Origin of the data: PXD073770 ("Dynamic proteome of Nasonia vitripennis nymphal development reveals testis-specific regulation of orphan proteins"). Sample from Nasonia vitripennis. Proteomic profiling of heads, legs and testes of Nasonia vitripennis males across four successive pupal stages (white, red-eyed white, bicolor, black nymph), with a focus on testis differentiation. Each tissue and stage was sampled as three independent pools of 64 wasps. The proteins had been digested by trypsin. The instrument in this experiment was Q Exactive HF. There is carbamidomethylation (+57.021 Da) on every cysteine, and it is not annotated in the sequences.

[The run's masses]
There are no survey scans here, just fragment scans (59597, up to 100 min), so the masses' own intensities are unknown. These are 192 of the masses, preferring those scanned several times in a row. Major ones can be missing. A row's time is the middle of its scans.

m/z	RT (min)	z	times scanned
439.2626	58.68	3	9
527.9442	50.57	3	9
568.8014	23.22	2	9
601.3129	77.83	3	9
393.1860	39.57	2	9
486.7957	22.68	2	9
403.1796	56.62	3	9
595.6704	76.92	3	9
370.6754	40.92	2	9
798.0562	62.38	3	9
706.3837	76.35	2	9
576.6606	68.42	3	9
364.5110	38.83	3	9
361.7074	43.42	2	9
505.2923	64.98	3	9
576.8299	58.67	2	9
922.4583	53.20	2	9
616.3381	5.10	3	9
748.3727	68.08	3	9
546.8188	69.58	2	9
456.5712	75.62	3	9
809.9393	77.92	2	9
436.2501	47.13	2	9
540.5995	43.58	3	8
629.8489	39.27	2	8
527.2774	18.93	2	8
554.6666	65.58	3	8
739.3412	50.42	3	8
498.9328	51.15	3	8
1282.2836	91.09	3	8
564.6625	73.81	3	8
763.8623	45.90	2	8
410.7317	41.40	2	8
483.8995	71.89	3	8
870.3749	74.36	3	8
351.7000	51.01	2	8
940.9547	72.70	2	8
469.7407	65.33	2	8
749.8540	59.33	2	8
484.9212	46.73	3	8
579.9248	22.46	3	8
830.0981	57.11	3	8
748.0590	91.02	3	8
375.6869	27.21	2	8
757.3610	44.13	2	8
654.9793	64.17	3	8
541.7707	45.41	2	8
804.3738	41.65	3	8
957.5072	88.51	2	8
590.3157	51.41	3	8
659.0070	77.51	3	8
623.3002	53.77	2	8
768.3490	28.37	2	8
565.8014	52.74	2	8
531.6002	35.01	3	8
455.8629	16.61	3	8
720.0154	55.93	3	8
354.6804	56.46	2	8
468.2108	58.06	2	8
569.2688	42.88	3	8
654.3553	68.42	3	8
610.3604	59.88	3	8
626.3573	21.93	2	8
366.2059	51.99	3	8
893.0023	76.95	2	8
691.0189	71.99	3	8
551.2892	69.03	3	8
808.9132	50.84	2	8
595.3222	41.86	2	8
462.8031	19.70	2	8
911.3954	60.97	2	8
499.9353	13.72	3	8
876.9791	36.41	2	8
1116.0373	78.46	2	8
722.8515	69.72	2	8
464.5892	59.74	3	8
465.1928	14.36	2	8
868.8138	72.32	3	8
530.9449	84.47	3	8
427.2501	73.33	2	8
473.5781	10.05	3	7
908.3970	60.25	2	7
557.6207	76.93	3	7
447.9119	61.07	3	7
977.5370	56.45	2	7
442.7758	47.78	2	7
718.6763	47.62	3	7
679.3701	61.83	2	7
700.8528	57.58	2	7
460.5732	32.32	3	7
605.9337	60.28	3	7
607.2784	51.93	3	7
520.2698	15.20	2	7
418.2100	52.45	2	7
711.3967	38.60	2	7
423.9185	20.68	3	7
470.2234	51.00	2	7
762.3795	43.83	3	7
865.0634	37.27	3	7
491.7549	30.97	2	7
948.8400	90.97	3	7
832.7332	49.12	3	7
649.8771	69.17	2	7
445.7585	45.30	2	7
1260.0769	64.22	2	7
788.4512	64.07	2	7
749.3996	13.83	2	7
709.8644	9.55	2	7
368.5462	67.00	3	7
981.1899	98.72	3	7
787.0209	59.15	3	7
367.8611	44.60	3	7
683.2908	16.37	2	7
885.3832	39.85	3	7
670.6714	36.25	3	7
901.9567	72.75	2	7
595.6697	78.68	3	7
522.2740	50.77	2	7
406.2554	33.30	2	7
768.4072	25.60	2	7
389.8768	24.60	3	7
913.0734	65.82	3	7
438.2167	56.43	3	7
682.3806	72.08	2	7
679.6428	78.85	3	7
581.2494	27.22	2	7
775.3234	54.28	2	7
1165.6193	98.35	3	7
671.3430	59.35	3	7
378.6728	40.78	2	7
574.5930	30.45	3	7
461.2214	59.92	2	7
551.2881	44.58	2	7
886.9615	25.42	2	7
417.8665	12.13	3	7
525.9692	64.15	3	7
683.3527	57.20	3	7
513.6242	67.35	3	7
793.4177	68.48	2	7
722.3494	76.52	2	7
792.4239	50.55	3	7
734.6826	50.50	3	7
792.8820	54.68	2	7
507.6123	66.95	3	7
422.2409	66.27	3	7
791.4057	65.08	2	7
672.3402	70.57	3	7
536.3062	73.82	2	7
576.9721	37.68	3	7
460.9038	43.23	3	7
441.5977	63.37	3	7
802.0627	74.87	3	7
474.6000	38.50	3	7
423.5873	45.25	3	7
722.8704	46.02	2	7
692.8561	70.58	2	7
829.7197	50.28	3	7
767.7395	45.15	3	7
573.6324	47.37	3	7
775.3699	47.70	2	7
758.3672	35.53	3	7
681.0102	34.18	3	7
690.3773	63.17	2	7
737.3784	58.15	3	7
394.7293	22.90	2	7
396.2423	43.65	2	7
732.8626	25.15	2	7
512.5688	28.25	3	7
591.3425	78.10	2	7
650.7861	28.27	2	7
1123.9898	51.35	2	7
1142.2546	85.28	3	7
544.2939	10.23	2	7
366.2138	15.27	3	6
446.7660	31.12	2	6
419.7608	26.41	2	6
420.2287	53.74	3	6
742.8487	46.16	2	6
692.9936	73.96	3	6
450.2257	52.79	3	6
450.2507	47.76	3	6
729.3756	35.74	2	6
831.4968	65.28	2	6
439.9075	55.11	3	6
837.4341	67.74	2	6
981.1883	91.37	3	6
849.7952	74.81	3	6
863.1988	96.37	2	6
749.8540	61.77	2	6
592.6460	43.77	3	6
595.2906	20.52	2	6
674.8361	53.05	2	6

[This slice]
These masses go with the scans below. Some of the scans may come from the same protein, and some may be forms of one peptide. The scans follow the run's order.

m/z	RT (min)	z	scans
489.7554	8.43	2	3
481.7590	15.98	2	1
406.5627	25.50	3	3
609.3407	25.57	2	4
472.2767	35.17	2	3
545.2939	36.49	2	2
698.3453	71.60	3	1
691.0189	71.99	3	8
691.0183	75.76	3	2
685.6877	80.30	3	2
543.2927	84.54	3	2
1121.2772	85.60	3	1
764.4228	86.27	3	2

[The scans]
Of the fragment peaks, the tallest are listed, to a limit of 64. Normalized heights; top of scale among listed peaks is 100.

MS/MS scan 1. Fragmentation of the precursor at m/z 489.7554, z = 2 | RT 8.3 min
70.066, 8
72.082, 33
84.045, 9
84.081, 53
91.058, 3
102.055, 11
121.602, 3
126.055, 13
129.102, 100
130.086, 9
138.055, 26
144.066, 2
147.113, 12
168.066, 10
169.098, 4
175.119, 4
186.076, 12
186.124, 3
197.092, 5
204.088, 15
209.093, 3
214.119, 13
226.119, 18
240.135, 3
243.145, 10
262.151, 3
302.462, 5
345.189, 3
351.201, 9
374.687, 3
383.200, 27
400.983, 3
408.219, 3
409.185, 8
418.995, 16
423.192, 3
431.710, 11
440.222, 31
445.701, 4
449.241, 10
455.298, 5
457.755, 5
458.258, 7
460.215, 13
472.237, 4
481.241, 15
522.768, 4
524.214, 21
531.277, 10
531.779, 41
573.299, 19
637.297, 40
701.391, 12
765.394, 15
Matches:
* VNKLDM[Oxidation]SR, 99%
Explained peaks:
84.08	imm(K-NH3)
637.30	y5
72.08	imm(V)
440.22	y7²⁺
383.20	y6²⁺
524.21	y4
573.30	y5-CH4SO
765.39	y6
481.24	parent-NH3²⁺
214.12	b2
460.22	y4-CH4SO
701.39	y6-CH4SO
431.71	y7-NH3²⁺
351.20	y6-CH4SO²⁺
409.19	y3
457.76	parent-CH4SO²⁺
197.09	b2-NH3
455.30	b4
175.12	y1
408.22	y7-CH4SO²⁺
374.69	y6-NH3²⁺
262.15	y2
345.19	y3-CH4SO
186.12	a2

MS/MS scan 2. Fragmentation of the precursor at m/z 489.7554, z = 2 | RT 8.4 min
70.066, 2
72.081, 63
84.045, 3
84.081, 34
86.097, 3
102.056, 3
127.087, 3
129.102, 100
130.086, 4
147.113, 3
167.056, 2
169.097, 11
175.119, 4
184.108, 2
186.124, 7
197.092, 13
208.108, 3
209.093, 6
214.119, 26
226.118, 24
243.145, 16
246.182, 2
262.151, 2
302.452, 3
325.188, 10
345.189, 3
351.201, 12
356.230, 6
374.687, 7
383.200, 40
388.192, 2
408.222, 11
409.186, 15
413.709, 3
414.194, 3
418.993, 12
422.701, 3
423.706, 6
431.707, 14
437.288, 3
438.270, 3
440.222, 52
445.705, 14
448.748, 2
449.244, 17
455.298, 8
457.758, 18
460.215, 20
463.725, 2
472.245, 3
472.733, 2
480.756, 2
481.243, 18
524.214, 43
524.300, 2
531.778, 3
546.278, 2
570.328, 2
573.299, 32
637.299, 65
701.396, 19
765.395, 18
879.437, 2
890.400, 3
The same precursor as scan 1 and at about the same time. Shared peaks include scan 1's y1, y2, y3, y4, y5, y6, y6²⁺ and y7²⁺.
Matches:
* VNKLDM[Oxidation]SR, 99%
Explained peaks:
637.30	y5
72.08	imm(V)
440.22	y7²⁺
524.21	y4
383.20	y6²⁺
84.08	imm(K-NH3)
573.30	y5-CH4SO
214.12	b2
460.22	y4-CH4SO
701.40	y6-CH4SO
481.24	parent-NH3²⁺
765.40	y6
457.76	parent-CH4SO²⁺
243.15	int. NK
409.19	y3
431.71	y7-NH3²⁺
197.09	b2-NH3
351.20	y6-CH4SO²⁺
408.22	y7-CH4SO²⁺
325.19	b3-NH3
455.30	b4
374.69	y6-NH3²⁺
186.12	a2
356.23	int. NKL
175.12	y1
437.29	b4-H2O
345.19	y3-CH4SO
86.10	imm(L/I)
438.27	b4-NH3
570.33	b5
262.15	y2
879.44	y7

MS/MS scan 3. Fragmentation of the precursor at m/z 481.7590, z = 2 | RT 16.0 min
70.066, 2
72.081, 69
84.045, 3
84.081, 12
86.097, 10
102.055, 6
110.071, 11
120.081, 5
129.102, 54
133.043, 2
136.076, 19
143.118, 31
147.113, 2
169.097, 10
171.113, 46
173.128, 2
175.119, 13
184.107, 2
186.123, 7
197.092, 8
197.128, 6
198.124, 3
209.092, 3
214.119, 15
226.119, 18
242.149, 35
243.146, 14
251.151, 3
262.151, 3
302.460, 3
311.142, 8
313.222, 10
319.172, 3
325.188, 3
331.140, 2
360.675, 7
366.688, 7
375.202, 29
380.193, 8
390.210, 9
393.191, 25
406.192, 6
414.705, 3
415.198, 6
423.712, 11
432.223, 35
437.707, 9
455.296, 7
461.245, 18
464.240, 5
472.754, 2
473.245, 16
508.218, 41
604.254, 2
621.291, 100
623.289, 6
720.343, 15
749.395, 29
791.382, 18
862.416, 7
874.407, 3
Relative to scan 1, the neutral mass is about 15.99 Da lighter. Shared peaks include that scan's b2, b4, y1 and y2. Moved by the same mass, divided by the ion's charge: scan 1's y3 to 393.19, y4 to 508.22, y6 to 749.40, y6²⁺ to 375.20, y7²⁺ to 432.22.
Matches:
* VNKLDMSR, 99%
Explained peaks:
72.08	imm(V)
508.22	y4
432.22	y7²⁺
375.20	y6²⁺
749.40	y6
393.19	y3
473.25	parent-NH3²⁺
214.12	b2
243.15	int. NK
175.12	y1
84.08	imm(K-NH3)
423.71	y7-NH3²⁺
86.10	imm(L/I)
197.09	b2-NH3
366.69	y6-NH3²⁺
455.30	b4
186.12	a2
325.19	b3-NH3
262.15	y2
472.75	parent-H2O²⁺
Probably co-isolated: VAAVCAAGSR/2 at m/z 481.25, with b2 171.11, b3 242.15, y3 319.17, y4 390.21, y5 461.25, y7 720.34, y8 791.38, y9 862.42

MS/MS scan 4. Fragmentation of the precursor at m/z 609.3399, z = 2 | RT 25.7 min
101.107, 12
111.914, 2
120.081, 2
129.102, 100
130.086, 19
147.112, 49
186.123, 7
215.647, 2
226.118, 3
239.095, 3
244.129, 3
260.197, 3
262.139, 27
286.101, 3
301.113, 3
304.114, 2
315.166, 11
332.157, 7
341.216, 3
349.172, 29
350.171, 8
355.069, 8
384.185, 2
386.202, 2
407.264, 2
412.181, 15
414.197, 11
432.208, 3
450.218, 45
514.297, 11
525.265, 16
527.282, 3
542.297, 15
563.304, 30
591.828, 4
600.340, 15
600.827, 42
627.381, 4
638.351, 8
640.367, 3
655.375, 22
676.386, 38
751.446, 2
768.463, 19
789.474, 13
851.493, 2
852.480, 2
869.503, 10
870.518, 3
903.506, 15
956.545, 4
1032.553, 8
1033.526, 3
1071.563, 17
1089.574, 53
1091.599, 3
Matches:
* KGENIIITSDK, 99%
Explained peaks:
129.10	y1-H2O
1089.57	y10
147.11	y1
450.22	y4
600.83	parent-NH3²⁺
676.39	y6
563.30	y5
349.17	y3
262.14	y2
655.38	b6
768.46	b7
130.09	y1-NH3
1071.56	b10
525.27	b5-NH3
542.30	b5
903.51	y8
412.18	b4-NH3
600.34	parent-H2O²⁺
789.47	y7
101.11	a1
315.17	b3
514.30	a5
414.20	int. GENI
869.50	b8
1032.55	y9
638.35	b6-NH3
186.12	b2
956.55	b9
627.38	a6
244.13	y2-H2O
301.11	int. GEN
527.28	b10-H2O²⁺
286.10	int. TSD-H2O
432.21	y4-H2O
341.22	int. NII
851.49	b8-H2O
852.48	b8-NH3
304.11	int. TSD

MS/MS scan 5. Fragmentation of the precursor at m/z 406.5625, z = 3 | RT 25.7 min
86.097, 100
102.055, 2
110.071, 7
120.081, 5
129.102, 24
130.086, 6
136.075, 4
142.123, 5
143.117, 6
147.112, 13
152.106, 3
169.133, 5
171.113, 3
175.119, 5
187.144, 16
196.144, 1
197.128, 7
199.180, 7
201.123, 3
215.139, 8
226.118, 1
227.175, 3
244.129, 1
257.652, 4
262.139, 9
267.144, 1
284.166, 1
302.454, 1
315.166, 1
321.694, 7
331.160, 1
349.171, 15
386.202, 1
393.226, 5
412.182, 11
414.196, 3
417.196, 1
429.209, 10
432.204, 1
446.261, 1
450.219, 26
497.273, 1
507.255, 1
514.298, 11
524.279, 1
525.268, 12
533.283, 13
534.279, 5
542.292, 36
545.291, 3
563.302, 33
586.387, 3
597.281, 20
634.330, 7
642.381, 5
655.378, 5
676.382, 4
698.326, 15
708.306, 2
Same neutral mass as scan 4, at another charge and at about the same time. The peaks in common include scan 4's b5, b6, y1, y2, y3, y4, y5 and y6.
Matches:
* KGENIIITSDK, 99%
Explained peaks:
86.10	imm(L/I)
542.29	b5
563.30	y5
450.22	y4
129.10	y1-H2O
187.14	int. IT-CO
349.17	y3
147.11	y1
525.27	b5-NH3
412.18	b4-NH3
514.30	a5
429.21	b4
262.14	y2
215.14	int. IT
197.13	int. IT-H2O
199.18	int. II-CO
130.09	y1-NH3
655.38	b6
676.38	y6
414.20	int. GENI
227.18	int. II
545.29	y10²⁺
102.06	imm(E)
417.20	int. ITSD
244.13	y2-H2O
524.28	b5-H2O
331.16	y3-H2O
432.20	y4-H2O
315.17	b3

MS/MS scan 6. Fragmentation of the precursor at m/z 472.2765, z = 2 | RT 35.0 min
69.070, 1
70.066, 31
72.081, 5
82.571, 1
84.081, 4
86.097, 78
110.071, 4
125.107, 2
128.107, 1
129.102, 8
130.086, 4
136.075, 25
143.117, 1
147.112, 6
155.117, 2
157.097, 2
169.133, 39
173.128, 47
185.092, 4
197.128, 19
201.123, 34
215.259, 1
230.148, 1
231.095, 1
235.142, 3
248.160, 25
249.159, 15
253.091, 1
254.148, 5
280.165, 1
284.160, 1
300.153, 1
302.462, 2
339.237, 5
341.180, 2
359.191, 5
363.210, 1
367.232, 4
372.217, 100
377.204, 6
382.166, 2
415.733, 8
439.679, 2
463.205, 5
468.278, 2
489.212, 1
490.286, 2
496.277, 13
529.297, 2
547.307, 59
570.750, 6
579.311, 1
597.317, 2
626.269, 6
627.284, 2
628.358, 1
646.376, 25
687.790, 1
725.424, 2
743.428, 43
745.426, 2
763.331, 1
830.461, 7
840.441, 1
Matches:
* ISPVGIETK, 99%
Explained peaks:
372.22	y7²⁺
86.10	imm(L/I)
547.31	y5
173.13	a2
743.43	y7
169.13	int. PV-CO
201.12	b2
70.07	imm(P)
248.16	y2
646.38	y6
197.13	int. PV
496.28	int. PVGIE
415.73	y8²⁺
129.10	y1-H2O
830.46	y8
147.11	y1
377.20	y3
359.19	y3-H2O
254.15	int. PVG
72.08	imm(V)
84.08	imm(K-NH3)
130.09	y1-NH3
367.23	int. PVGI
185.09	int. SP
490.29	y4
157.10	int. VG
529.30	y5-H2O
725.42	y7-H2O
341.18	int. SPVG
230.15	y2-H2O
300.15	int. GIE
363.21	y7-H2O²⁺
280.17	b3-H2O
284.16	int. SPV

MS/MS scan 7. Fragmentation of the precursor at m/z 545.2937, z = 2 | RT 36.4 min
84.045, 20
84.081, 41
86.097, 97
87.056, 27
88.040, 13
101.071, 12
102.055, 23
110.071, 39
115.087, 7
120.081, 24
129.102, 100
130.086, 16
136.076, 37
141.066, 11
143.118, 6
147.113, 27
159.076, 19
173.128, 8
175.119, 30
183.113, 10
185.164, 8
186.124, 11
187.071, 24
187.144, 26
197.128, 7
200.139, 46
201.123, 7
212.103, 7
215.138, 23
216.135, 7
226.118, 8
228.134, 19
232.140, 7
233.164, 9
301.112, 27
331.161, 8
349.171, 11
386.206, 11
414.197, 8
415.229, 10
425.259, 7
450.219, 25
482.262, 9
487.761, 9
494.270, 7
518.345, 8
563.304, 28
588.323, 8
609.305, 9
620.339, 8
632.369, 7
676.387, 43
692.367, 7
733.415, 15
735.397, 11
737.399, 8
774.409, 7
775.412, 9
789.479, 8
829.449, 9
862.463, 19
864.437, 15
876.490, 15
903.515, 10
Compared with scan 4, the neutral mass is about 128.09 Da lighter. The peaks in common include scan 4's y1, y3, y4, y5, y6 and y8. Moved by the same mass: scan 4's b3 to 187.07 (b2 here), b5 to 414.20 (b4 here).
Matches:
* GENIIITSDK, 99%
Explained peaks:
129.10	y1-H2O
86.10	imm(L/I)
676.39	y6
84.08	imm(K-NH3)
563.30	y5
87.06	imm(N)
147.11	y1
301.11	b3
450.22	y4
187.07	b2
102.06	imm(E)
84.05	imm(E-H2O)
159.08	a2
130.09	y1-NH3
88.04	imm(D)
349.17	y3
386.21	a4
903.52	y8
331.16	y3-H2O
414.20	b4

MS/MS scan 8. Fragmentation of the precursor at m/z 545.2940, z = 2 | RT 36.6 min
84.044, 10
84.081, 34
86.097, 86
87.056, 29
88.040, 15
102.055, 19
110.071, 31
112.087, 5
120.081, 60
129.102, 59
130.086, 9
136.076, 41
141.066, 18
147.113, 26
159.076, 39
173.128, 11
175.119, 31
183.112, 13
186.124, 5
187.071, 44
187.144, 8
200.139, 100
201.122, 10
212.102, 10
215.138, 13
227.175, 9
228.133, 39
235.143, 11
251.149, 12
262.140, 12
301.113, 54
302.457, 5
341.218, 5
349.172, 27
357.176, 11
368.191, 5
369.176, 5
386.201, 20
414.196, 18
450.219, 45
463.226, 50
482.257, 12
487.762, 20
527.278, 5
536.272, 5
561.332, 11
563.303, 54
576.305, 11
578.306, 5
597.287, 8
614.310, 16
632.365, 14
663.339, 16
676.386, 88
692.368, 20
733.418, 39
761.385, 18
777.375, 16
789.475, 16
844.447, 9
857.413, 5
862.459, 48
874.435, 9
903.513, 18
Same precursor as scan 7 and at about the same time. Shared peaks include that scan's b3, b4, y1, y3, y4, y5, y6 and y8.
Matches:
* GENIIITSDK, 99%
Explained peaks:
676.39	y6
86.10	imm(L/I)
129.10	y1-H2O
301.11	b3
563.30	y5
450.22	y4
187.07	b2
159.08	a2
84.08	imm(K-NH3)
87.06	imm(N)
349.17	y3
147.11	y1
386.20	a4
102.06	imm(E)
903.51	y8
414.20	b4
789.48	y7
88.04	imm(D)
262.14	y2
357.18	int. ENI
84.04	imm(E-H2O)
130.09	y1-NH3
527.28	b5
341.22	int. NII
Probably co-isolated: KLENEFPNSINSSR/3 at m/z 545.61, with y1 175.12, y4 463.23, b5 614.31, y6 663.34, b6 761.39, y8 874.44

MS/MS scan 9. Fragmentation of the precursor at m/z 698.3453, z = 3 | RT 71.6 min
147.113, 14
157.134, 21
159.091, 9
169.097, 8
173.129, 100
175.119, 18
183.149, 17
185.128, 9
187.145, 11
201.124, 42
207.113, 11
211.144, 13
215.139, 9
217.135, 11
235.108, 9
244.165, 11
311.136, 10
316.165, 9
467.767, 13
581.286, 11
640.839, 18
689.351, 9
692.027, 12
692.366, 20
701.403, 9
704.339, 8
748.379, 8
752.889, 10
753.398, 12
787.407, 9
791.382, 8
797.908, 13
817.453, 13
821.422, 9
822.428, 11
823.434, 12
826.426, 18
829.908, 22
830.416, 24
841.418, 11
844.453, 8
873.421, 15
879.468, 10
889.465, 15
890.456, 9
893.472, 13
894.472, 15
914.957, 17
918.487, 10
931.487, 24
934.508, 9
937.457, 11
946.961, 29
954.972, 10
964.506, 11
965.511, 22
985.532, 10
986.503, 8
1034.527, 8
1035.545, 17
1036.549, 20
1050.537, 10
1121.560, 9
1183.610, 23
Matches:
* SIFSPIYNIM[Oxidation]PDKSDLSK and a sodium ion in place of a proton (+21.982 Da), position not fixed by the fragments, 40%
* anything else, 60%
Explained peaks:
173.13	a2
201.12	b2
946.96	y16²⁺
830.42	y14²⁺ M+1
829.91	y14²⁺
1036.55	b9 M+1
1035.55	b9
914.96	y16-CH4SO²⁺
873.42	y15²⁺
147.11	y1
797.91	y14-CH4SO²⁺

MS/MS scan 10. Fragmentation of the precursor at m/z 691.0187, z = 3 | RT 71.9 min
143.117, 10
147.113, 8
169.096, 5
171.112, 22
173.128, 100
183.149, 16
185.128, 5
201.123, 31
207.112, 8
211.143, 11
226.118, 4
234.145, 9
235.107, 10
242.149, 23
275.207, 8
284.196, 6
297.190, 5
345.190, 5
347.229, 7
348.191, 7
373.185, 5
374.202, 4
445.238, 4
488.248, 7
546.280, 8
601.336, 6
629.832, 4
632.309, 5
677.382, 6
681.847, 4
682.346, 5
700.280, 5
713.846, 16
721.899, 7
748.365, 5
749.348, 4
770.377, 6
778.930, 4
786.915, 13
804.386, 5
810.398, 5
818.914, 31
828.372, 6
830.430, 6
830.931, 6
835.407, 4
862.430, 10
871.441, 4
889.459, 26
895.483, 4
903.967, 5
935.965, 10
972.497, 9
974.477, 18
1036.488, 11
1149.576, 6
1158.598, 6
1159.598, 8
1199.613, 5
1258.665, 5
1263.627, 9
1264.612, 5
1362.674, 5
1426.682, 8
Matches:
* SIFSPIYNIM[Oxidation]PDKSDLSK, 99%
Explained peaks:
173.13	a2
201.12	b2
818.91	y14²⁺
889.46	y8
713.85	y12²⁺
183.15	int. PI-CO
786.92	y14-CH4SO²⁺
1036.49	y9
211.14	int. PI
935.97	y16²⁺
862.43	y15²⁺
235.11	int. FS
1263.63	y11
234.15	y2
972.50	y9-CH4SO
207.11	int. FS-CO
1426.68	y12
147.11	y1
488.25	int. PIYN
347.23	y3
348.19	b3
830.93	y15-CH4SO²⁺ M+1
1149.58	y10
677.38	y6
601.34	int. PIYNI
830.43	y15-CH4SO²⁺
903.97	y16-CH4SO²⁺
810.40	y14-NH3²⁺
632.31	y11²⁺
748.37	int. PIYNIM[Oxidation]
682.35	y12-CH4SO²⁺ M+1
681.85	y12-CH4SO²⁺
445.24	y8²⁺
871.44	y8-H2O

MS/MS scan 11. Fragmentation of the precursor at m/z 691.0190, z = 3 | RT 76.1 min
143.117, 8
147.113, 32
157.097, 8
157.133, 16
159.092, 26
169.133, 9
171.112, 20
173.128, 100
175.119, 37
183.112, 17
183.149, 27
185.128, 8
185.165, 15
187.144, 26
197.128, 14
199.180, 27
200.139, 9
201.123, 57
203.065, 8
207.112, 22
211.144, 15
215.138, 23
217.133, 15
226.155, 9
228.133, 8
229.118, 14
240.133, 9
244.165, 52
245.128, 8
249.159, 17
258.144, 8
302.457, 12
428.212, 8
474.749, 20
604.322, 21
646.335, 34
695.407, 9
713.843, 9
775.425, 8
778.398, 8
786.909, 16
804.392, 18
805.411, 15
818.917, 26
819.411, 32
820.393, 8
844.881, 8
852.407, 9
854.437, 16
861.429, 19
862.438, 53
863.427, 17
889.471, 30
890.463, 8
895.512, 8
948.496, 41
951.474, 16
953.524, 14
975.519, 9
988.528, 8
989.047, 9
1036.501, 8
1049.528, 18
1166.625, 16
Same precursor as scan 10, but 4 min later. Shared peaks include that scan's b2, y1, y8, y9, y12²⁺, y14²⁺ and y15²⁺.
Matches:
* SIFSPIYNIM[Oxidation]PDKSDLSK, 90%
Explained peaks:
173.13	a2
201.12	b2
862.44	y15²⁺
147.11	y1
889.47	y8
818.92	y14²⁺
183.11	b2-H2O
805.41	b14²⁺
713.84	y12²⁺
428.21	int. PDKS
1036.50	y9

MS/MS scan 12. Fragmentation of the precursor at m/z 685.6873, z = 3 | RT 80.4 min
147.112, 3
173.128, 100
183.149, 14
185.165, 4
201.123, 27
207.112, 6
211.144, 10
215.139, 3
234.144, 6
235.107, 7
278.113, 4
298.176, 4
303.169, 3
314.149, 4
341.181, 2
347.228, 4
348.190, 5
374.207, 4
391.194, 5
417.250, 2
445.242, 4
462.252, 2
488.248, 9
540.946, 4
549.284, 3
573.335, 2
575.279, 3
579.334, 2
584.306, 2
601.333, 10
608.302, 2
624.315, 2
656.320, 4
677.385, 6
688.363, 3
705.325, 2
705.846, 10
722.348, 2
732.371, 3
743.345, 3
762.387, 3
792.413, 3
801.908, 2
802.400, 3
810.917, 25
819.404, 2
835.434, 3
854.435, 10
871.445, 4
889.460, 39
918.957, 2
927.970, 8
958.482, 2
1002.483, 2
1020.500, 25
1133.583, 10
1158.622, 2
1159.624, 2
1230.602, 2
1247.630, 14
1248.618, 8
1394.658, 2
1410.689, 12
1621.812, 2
Against scan 10, the neutral mass is about 15.99 Da lighter. Shared peaks include scan 10's b2, b3, y1, y2, y3, y6, y8 and y8²⁺. Shifted by that mass, divided by the ion's charge: scan 10's y9 to 1020.50, y10 to 1133.58, y11 to 1247.63, y11²⁺ to 624.32, y12 to 1410.69.
Matches:
* SIFSPIYNIMPDKSDLSK, 99%
Explained peaks:
173.13	a2
889.46	y8
201.12	b2
1020.50	y9
810.92	y14²⁺
183.15	int. PI-CO
1247.63	y11
1410.69	y12
705.85	y12²⁺
601.33	int. PIYNI
1133.58	y10
211.14	int. PI
854.44	y15²⁺
488.25	int. PIYN
927.97	y16²⁺
235.11	int. FS
234.14	y2
677.39	y6
207.11	int. FS-CO
391.19	int. IYN
348.19	b3
347.23	y3
656.32	int. PDKSDL
298.18	int. SPI
374.21	int. PIY
445.24	y8²⁺
278.11	int. YN
871.45	y8-H2O
792.41	y7
732.37	int. PIYNIM
147.11	y1
802.40	y14-NH3²⁺
762.39	y13²⁺
549.28	y5
918.96	y16-H2O²⁺
1002.48	y9-H2O
1230.60	y11-NH3
341.18	int. PDK
801.91	y14-H2O²⁺
462.25	y4
624.32	y11²⁺

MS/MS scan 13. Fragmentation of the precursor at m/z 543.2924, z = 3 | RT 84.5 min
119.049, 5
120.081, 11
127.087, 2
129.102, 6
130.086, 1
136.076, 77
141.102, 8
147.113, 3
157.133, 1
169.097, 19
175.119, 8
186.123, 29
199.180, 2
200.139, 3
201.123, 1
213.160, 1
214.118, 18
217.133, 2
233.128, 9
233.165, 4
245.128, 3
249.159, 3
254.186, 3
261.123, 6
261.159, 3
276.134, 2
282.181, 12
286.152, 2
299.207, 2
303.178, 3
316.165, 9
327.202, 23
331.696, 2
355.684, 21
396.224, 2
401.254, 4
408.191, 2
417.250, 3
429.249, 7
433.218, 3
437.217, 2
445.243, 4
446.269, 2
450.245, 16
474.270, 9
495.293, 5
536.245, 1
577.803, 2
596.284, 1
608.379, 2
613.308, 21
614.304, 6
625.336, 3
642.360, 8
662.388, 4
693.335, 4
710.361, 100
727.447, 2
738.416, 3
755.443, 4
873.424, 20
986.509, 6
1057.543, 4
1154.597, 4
Matches:
* NVIFPAIYPYFQR, 99%
Explained peaks:
710.36	y5
136.08	imm(Y)
186.12	a2
327.20	b3
613.31	y4
355.68	y5²⁺
873.42	y6
169.10	int. PA
214.12	b2
450.25	y3
282.18	int. PAI
120.08	imm(F)
233.13	int. YP-CO
474.27	b4
316.17	int. FPA
642.36	b6
141.10	int. PA-CO
175.12	y1
429.25	int. IFPA
986.51	y7
261.12	int. YP
1154.60	y9
693.34	y5-NH3
755.44	b7
233.17	int. IF-CO
1057.54	y8
445.24	int. PAIY
625.34	b6-NH3
303.18	y2
261.16	int. IF
245.13	int. FP
433.22	y3-NH3
738.42	b7-NH3
286.15	y2-NH3
437.22	y6²⁺
408.19	int. PYF
299.21	a3
276.13	int. FQ
727.45	a7
577.80	y9²⁺
217.13	int. FP-CO
213.16	int. VI
596.28	y4-NH3

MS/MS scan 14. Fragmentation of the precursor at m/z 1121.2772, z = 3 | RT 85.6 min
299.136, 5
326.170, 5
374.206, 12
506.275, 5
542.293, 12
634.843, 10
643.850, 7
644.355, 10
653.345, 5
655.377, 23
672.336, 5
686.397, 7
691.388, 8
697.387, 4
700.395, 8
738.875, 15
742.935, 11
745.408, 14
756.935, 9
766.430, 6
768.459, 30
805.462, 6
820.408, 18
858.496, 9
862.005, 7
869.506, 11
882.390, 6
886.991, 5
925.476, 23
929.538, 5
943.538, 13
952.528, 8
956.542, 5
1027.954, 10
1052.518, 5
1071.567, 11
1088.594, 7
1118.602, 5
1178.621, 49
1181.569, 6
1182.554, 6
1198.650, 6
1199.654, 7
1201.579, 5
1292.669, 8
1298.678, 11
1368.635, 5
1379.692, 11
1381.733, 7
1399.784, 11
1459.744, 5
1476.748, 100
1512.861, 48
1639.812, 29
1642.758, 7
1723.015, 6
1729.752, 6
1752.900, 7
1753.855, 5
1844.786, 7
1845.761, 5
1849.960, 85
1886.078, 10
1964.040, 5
Compared with scan 4, this peptide measures about 2144.14 Da heavier. The peaks in common include scan 4's b5, b6, b7, b8, b9 and b10.
Matches:
* KGENIIITSDKSIIPIYPSNPESVIFSMLR, 99%
Explained peaks:
1476.75	y13
1849.96	y16
1178.62	y10
1512.86	b14
768.46	b7
1639.81	y14
655.38	b6
925.48	y16²⁺
820.41	y14²⁺
738.88	y13²⁺
943.54	b17²⁺
542.29	b5
374.21	int. PIY
1071.57	b10
1379.69	y12
1399.78	b13
1298.68	b24²⁺
869.51	b8
634.84	b12-H2O²⁺
1886.08	b17
644.36	b12²⁺ M+1
756.94	b14²⁺
1292.67	y11
952.53	y8
700.40	b13²⁺
691.39	b13-H2O²⁺
1752.90	y15
862.01	b16²⁺
643.85	b12²⁺
1199.65	b11
766.43	y6
1723.02	b16
805.46	b15²⁺
653.35	y5
299.14	int. PSN
956.54	b9
506.28	y4
1459.74	y13-NH3
672.34	int. PIYPSN

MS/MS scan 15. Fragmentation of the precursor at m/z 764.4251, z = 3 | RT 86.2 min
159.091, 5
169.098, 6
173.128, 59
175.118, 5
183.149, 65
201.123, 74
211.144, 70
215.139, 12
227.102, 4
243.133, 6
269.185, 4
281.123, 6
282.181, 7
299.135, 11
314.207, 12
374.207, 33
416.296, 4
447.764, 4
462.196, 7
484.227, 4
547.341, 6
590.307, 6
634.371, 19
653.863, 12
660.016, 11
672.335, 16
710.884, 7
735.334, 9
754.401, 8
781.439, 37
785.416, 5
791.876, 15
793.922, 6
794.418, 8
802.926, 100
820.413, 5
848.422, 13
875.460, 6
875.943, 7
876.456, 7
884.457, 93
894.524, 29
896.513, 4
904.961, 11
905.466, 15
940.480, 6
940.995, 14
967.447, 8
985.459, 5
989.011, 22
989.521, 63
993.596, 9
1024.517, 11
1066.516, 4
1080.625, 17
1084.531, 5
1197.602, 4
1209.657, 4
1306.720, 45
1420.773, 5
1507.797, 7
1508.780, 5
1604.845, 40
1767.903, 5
Matches:
* SIIPIYPSNPESVIFSMLRK, 90%
Explained peaks:
802.93	y14²⁺
884.46	y15²⁺
201.12	b2
211.14	int. IP
183.15	int. IP-CO
989.52	y17²⁺
173.13	a2
1306.72	y11
1604.85	y14
781.44	y6
374.21	int. PIY
894.52	y7
634.37	y5
1080.63	y9
672.34	int. PIYPSN
941.00	y16²⁺
653.86	y11²⁺
314.21	b3
660.02	y17³⁺
299.14	int. PSN
993.60	y8
794.42	y14-NH3²⁺
754.40	y13²⁺
710.88	y12²⁺
462.20	int. YPSN
875.94	y15-NH3²⁺
1507.80	y13
281.12	int. PSN-H2O
793.92	y14-H2O²⁺
547.34	y4
875.46	y15-H2O²⁺
1420.77	y12
1767.90	y15
1209.66	y10
227.10	int. PE
416.30	y3
447.76	y7²⁺

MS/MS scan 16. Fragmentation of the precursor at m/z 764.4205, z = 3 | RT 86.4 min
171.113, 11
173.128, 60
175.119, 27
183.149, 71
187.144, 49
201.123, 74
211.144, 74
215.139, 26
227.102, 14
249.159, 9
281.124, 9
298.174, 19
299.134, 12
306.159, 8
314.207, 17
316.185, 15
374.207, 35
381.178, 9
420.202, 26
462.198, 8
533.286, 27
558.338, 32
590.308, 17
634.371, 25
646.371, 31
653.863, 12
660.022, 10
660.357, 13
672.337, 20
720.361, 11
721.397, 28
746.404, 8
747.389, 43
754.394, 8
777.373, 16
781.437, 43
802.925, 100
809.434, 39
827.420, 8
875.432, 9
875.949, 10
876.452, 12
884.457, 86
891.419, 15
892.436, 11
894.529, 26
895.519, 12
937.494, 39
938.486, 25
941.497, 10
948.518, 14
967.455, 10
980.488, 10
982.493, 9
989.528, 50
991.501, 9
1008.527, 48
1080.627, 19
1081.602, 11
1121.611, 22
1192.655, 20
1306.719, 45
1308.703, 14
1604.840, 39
Same precursor as scan 15 and at about the same time. Shared peaks include that scan's y11, y11²⁺, y13²⁺, y14, y14²⁺, y15²⁺, y17²⁺ and y17³⁺.
Matches:
* SIIPIYPSNPESVIFSMLRK, 99%
Explained peaks:
802.93	y14²⁺
884.46	y15²⁺
201.12	b2
173.13	a2
989.53	y17²⁺
1306.72	y11
781.44	y6
1604.84	y14
374.21	int. PIY
894.53	y7
634.37	y5
672.34	int. PIYPSN
1080.63	y9
314.21	b3
660.36	y17³⁺ M+1
876.45	y15-NH3²⁺ M+1
299.13	int. PSN
653.86	y11²⁺
875.95	y15-NH3²⁺
660.02	y17³⁺
281.12	int. PSN-H2O
754.39	y13²⁺
462.20	int. YPSN

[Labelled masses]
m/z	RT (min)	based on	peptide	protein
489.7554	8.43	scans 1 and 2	VNKLDM[Oxidation]SR	Uncharacterized protein (A0A7M7Q3P4)
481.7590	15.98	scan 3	VNKLDMSR	Uncharacterized protein (A0A7M7Q3P4)
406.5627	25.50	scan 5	KGENIIITSDK	Uncharacterized protein (A0A7M7Q3P4)
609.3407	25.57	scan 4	KGENIIITSDK	Uncharacterized protein (A0A7M7Q3P4)
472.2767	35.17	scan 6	ISPVGIETK	Uncharacterized protein (A0A7M7Q3P4)
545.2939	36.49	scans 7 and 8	GENIIITSDK	Uncharacterized protein (A0A7M7Q3P4)
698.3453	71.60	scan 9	SIFSPIYNIM[Oxidation]PDKSDLSK with a sodium ion in place of a proton (+21.982 Da) (unlocalised) (only a guess)	Uncharacterized protein (A0A7M7Q3P4), if the peptide is right
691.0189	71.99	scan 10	SIFSPIYNIM[Oxidation]PDKSDLSK	Uncharacterized protein (A0A7M7Q3P4)
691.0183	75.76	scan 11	SIFSPIYNIM[Oxidation]PDKSDLSK	Uncharacterized protein (A0A7M7Q3P4)
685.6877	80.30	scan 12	SIFSPIYNIMPDKSDLSK	Uncharacterized protein (A0A7M7Q3P4)
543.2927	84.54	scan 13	NVIFPAIYPYFQR	Uncharacterized protein (A0A7M7Q3P4)
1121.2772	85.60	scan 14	KGENIIITSDKSIIPIYPSNPESVIFSMLR	Uncharacterized protein (A0A7M7Q3P4)
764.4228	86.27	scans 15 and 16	SIIPIYPSNPESVIFSMLRK	Uncharacterized protein (A0A7M7Q3P4)

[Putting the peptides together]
- Scans 1, 2, 3, 4, 5, 6, 7, 8, 10, 11, 12, 13, 14, 15 and 16: 8 peptides of Uncharacterized protein (A0A7M7Q3P4). These scans cover residues 1043-1090 and 1096-1126 of its 2013 residues. Scan 9 may belong here too.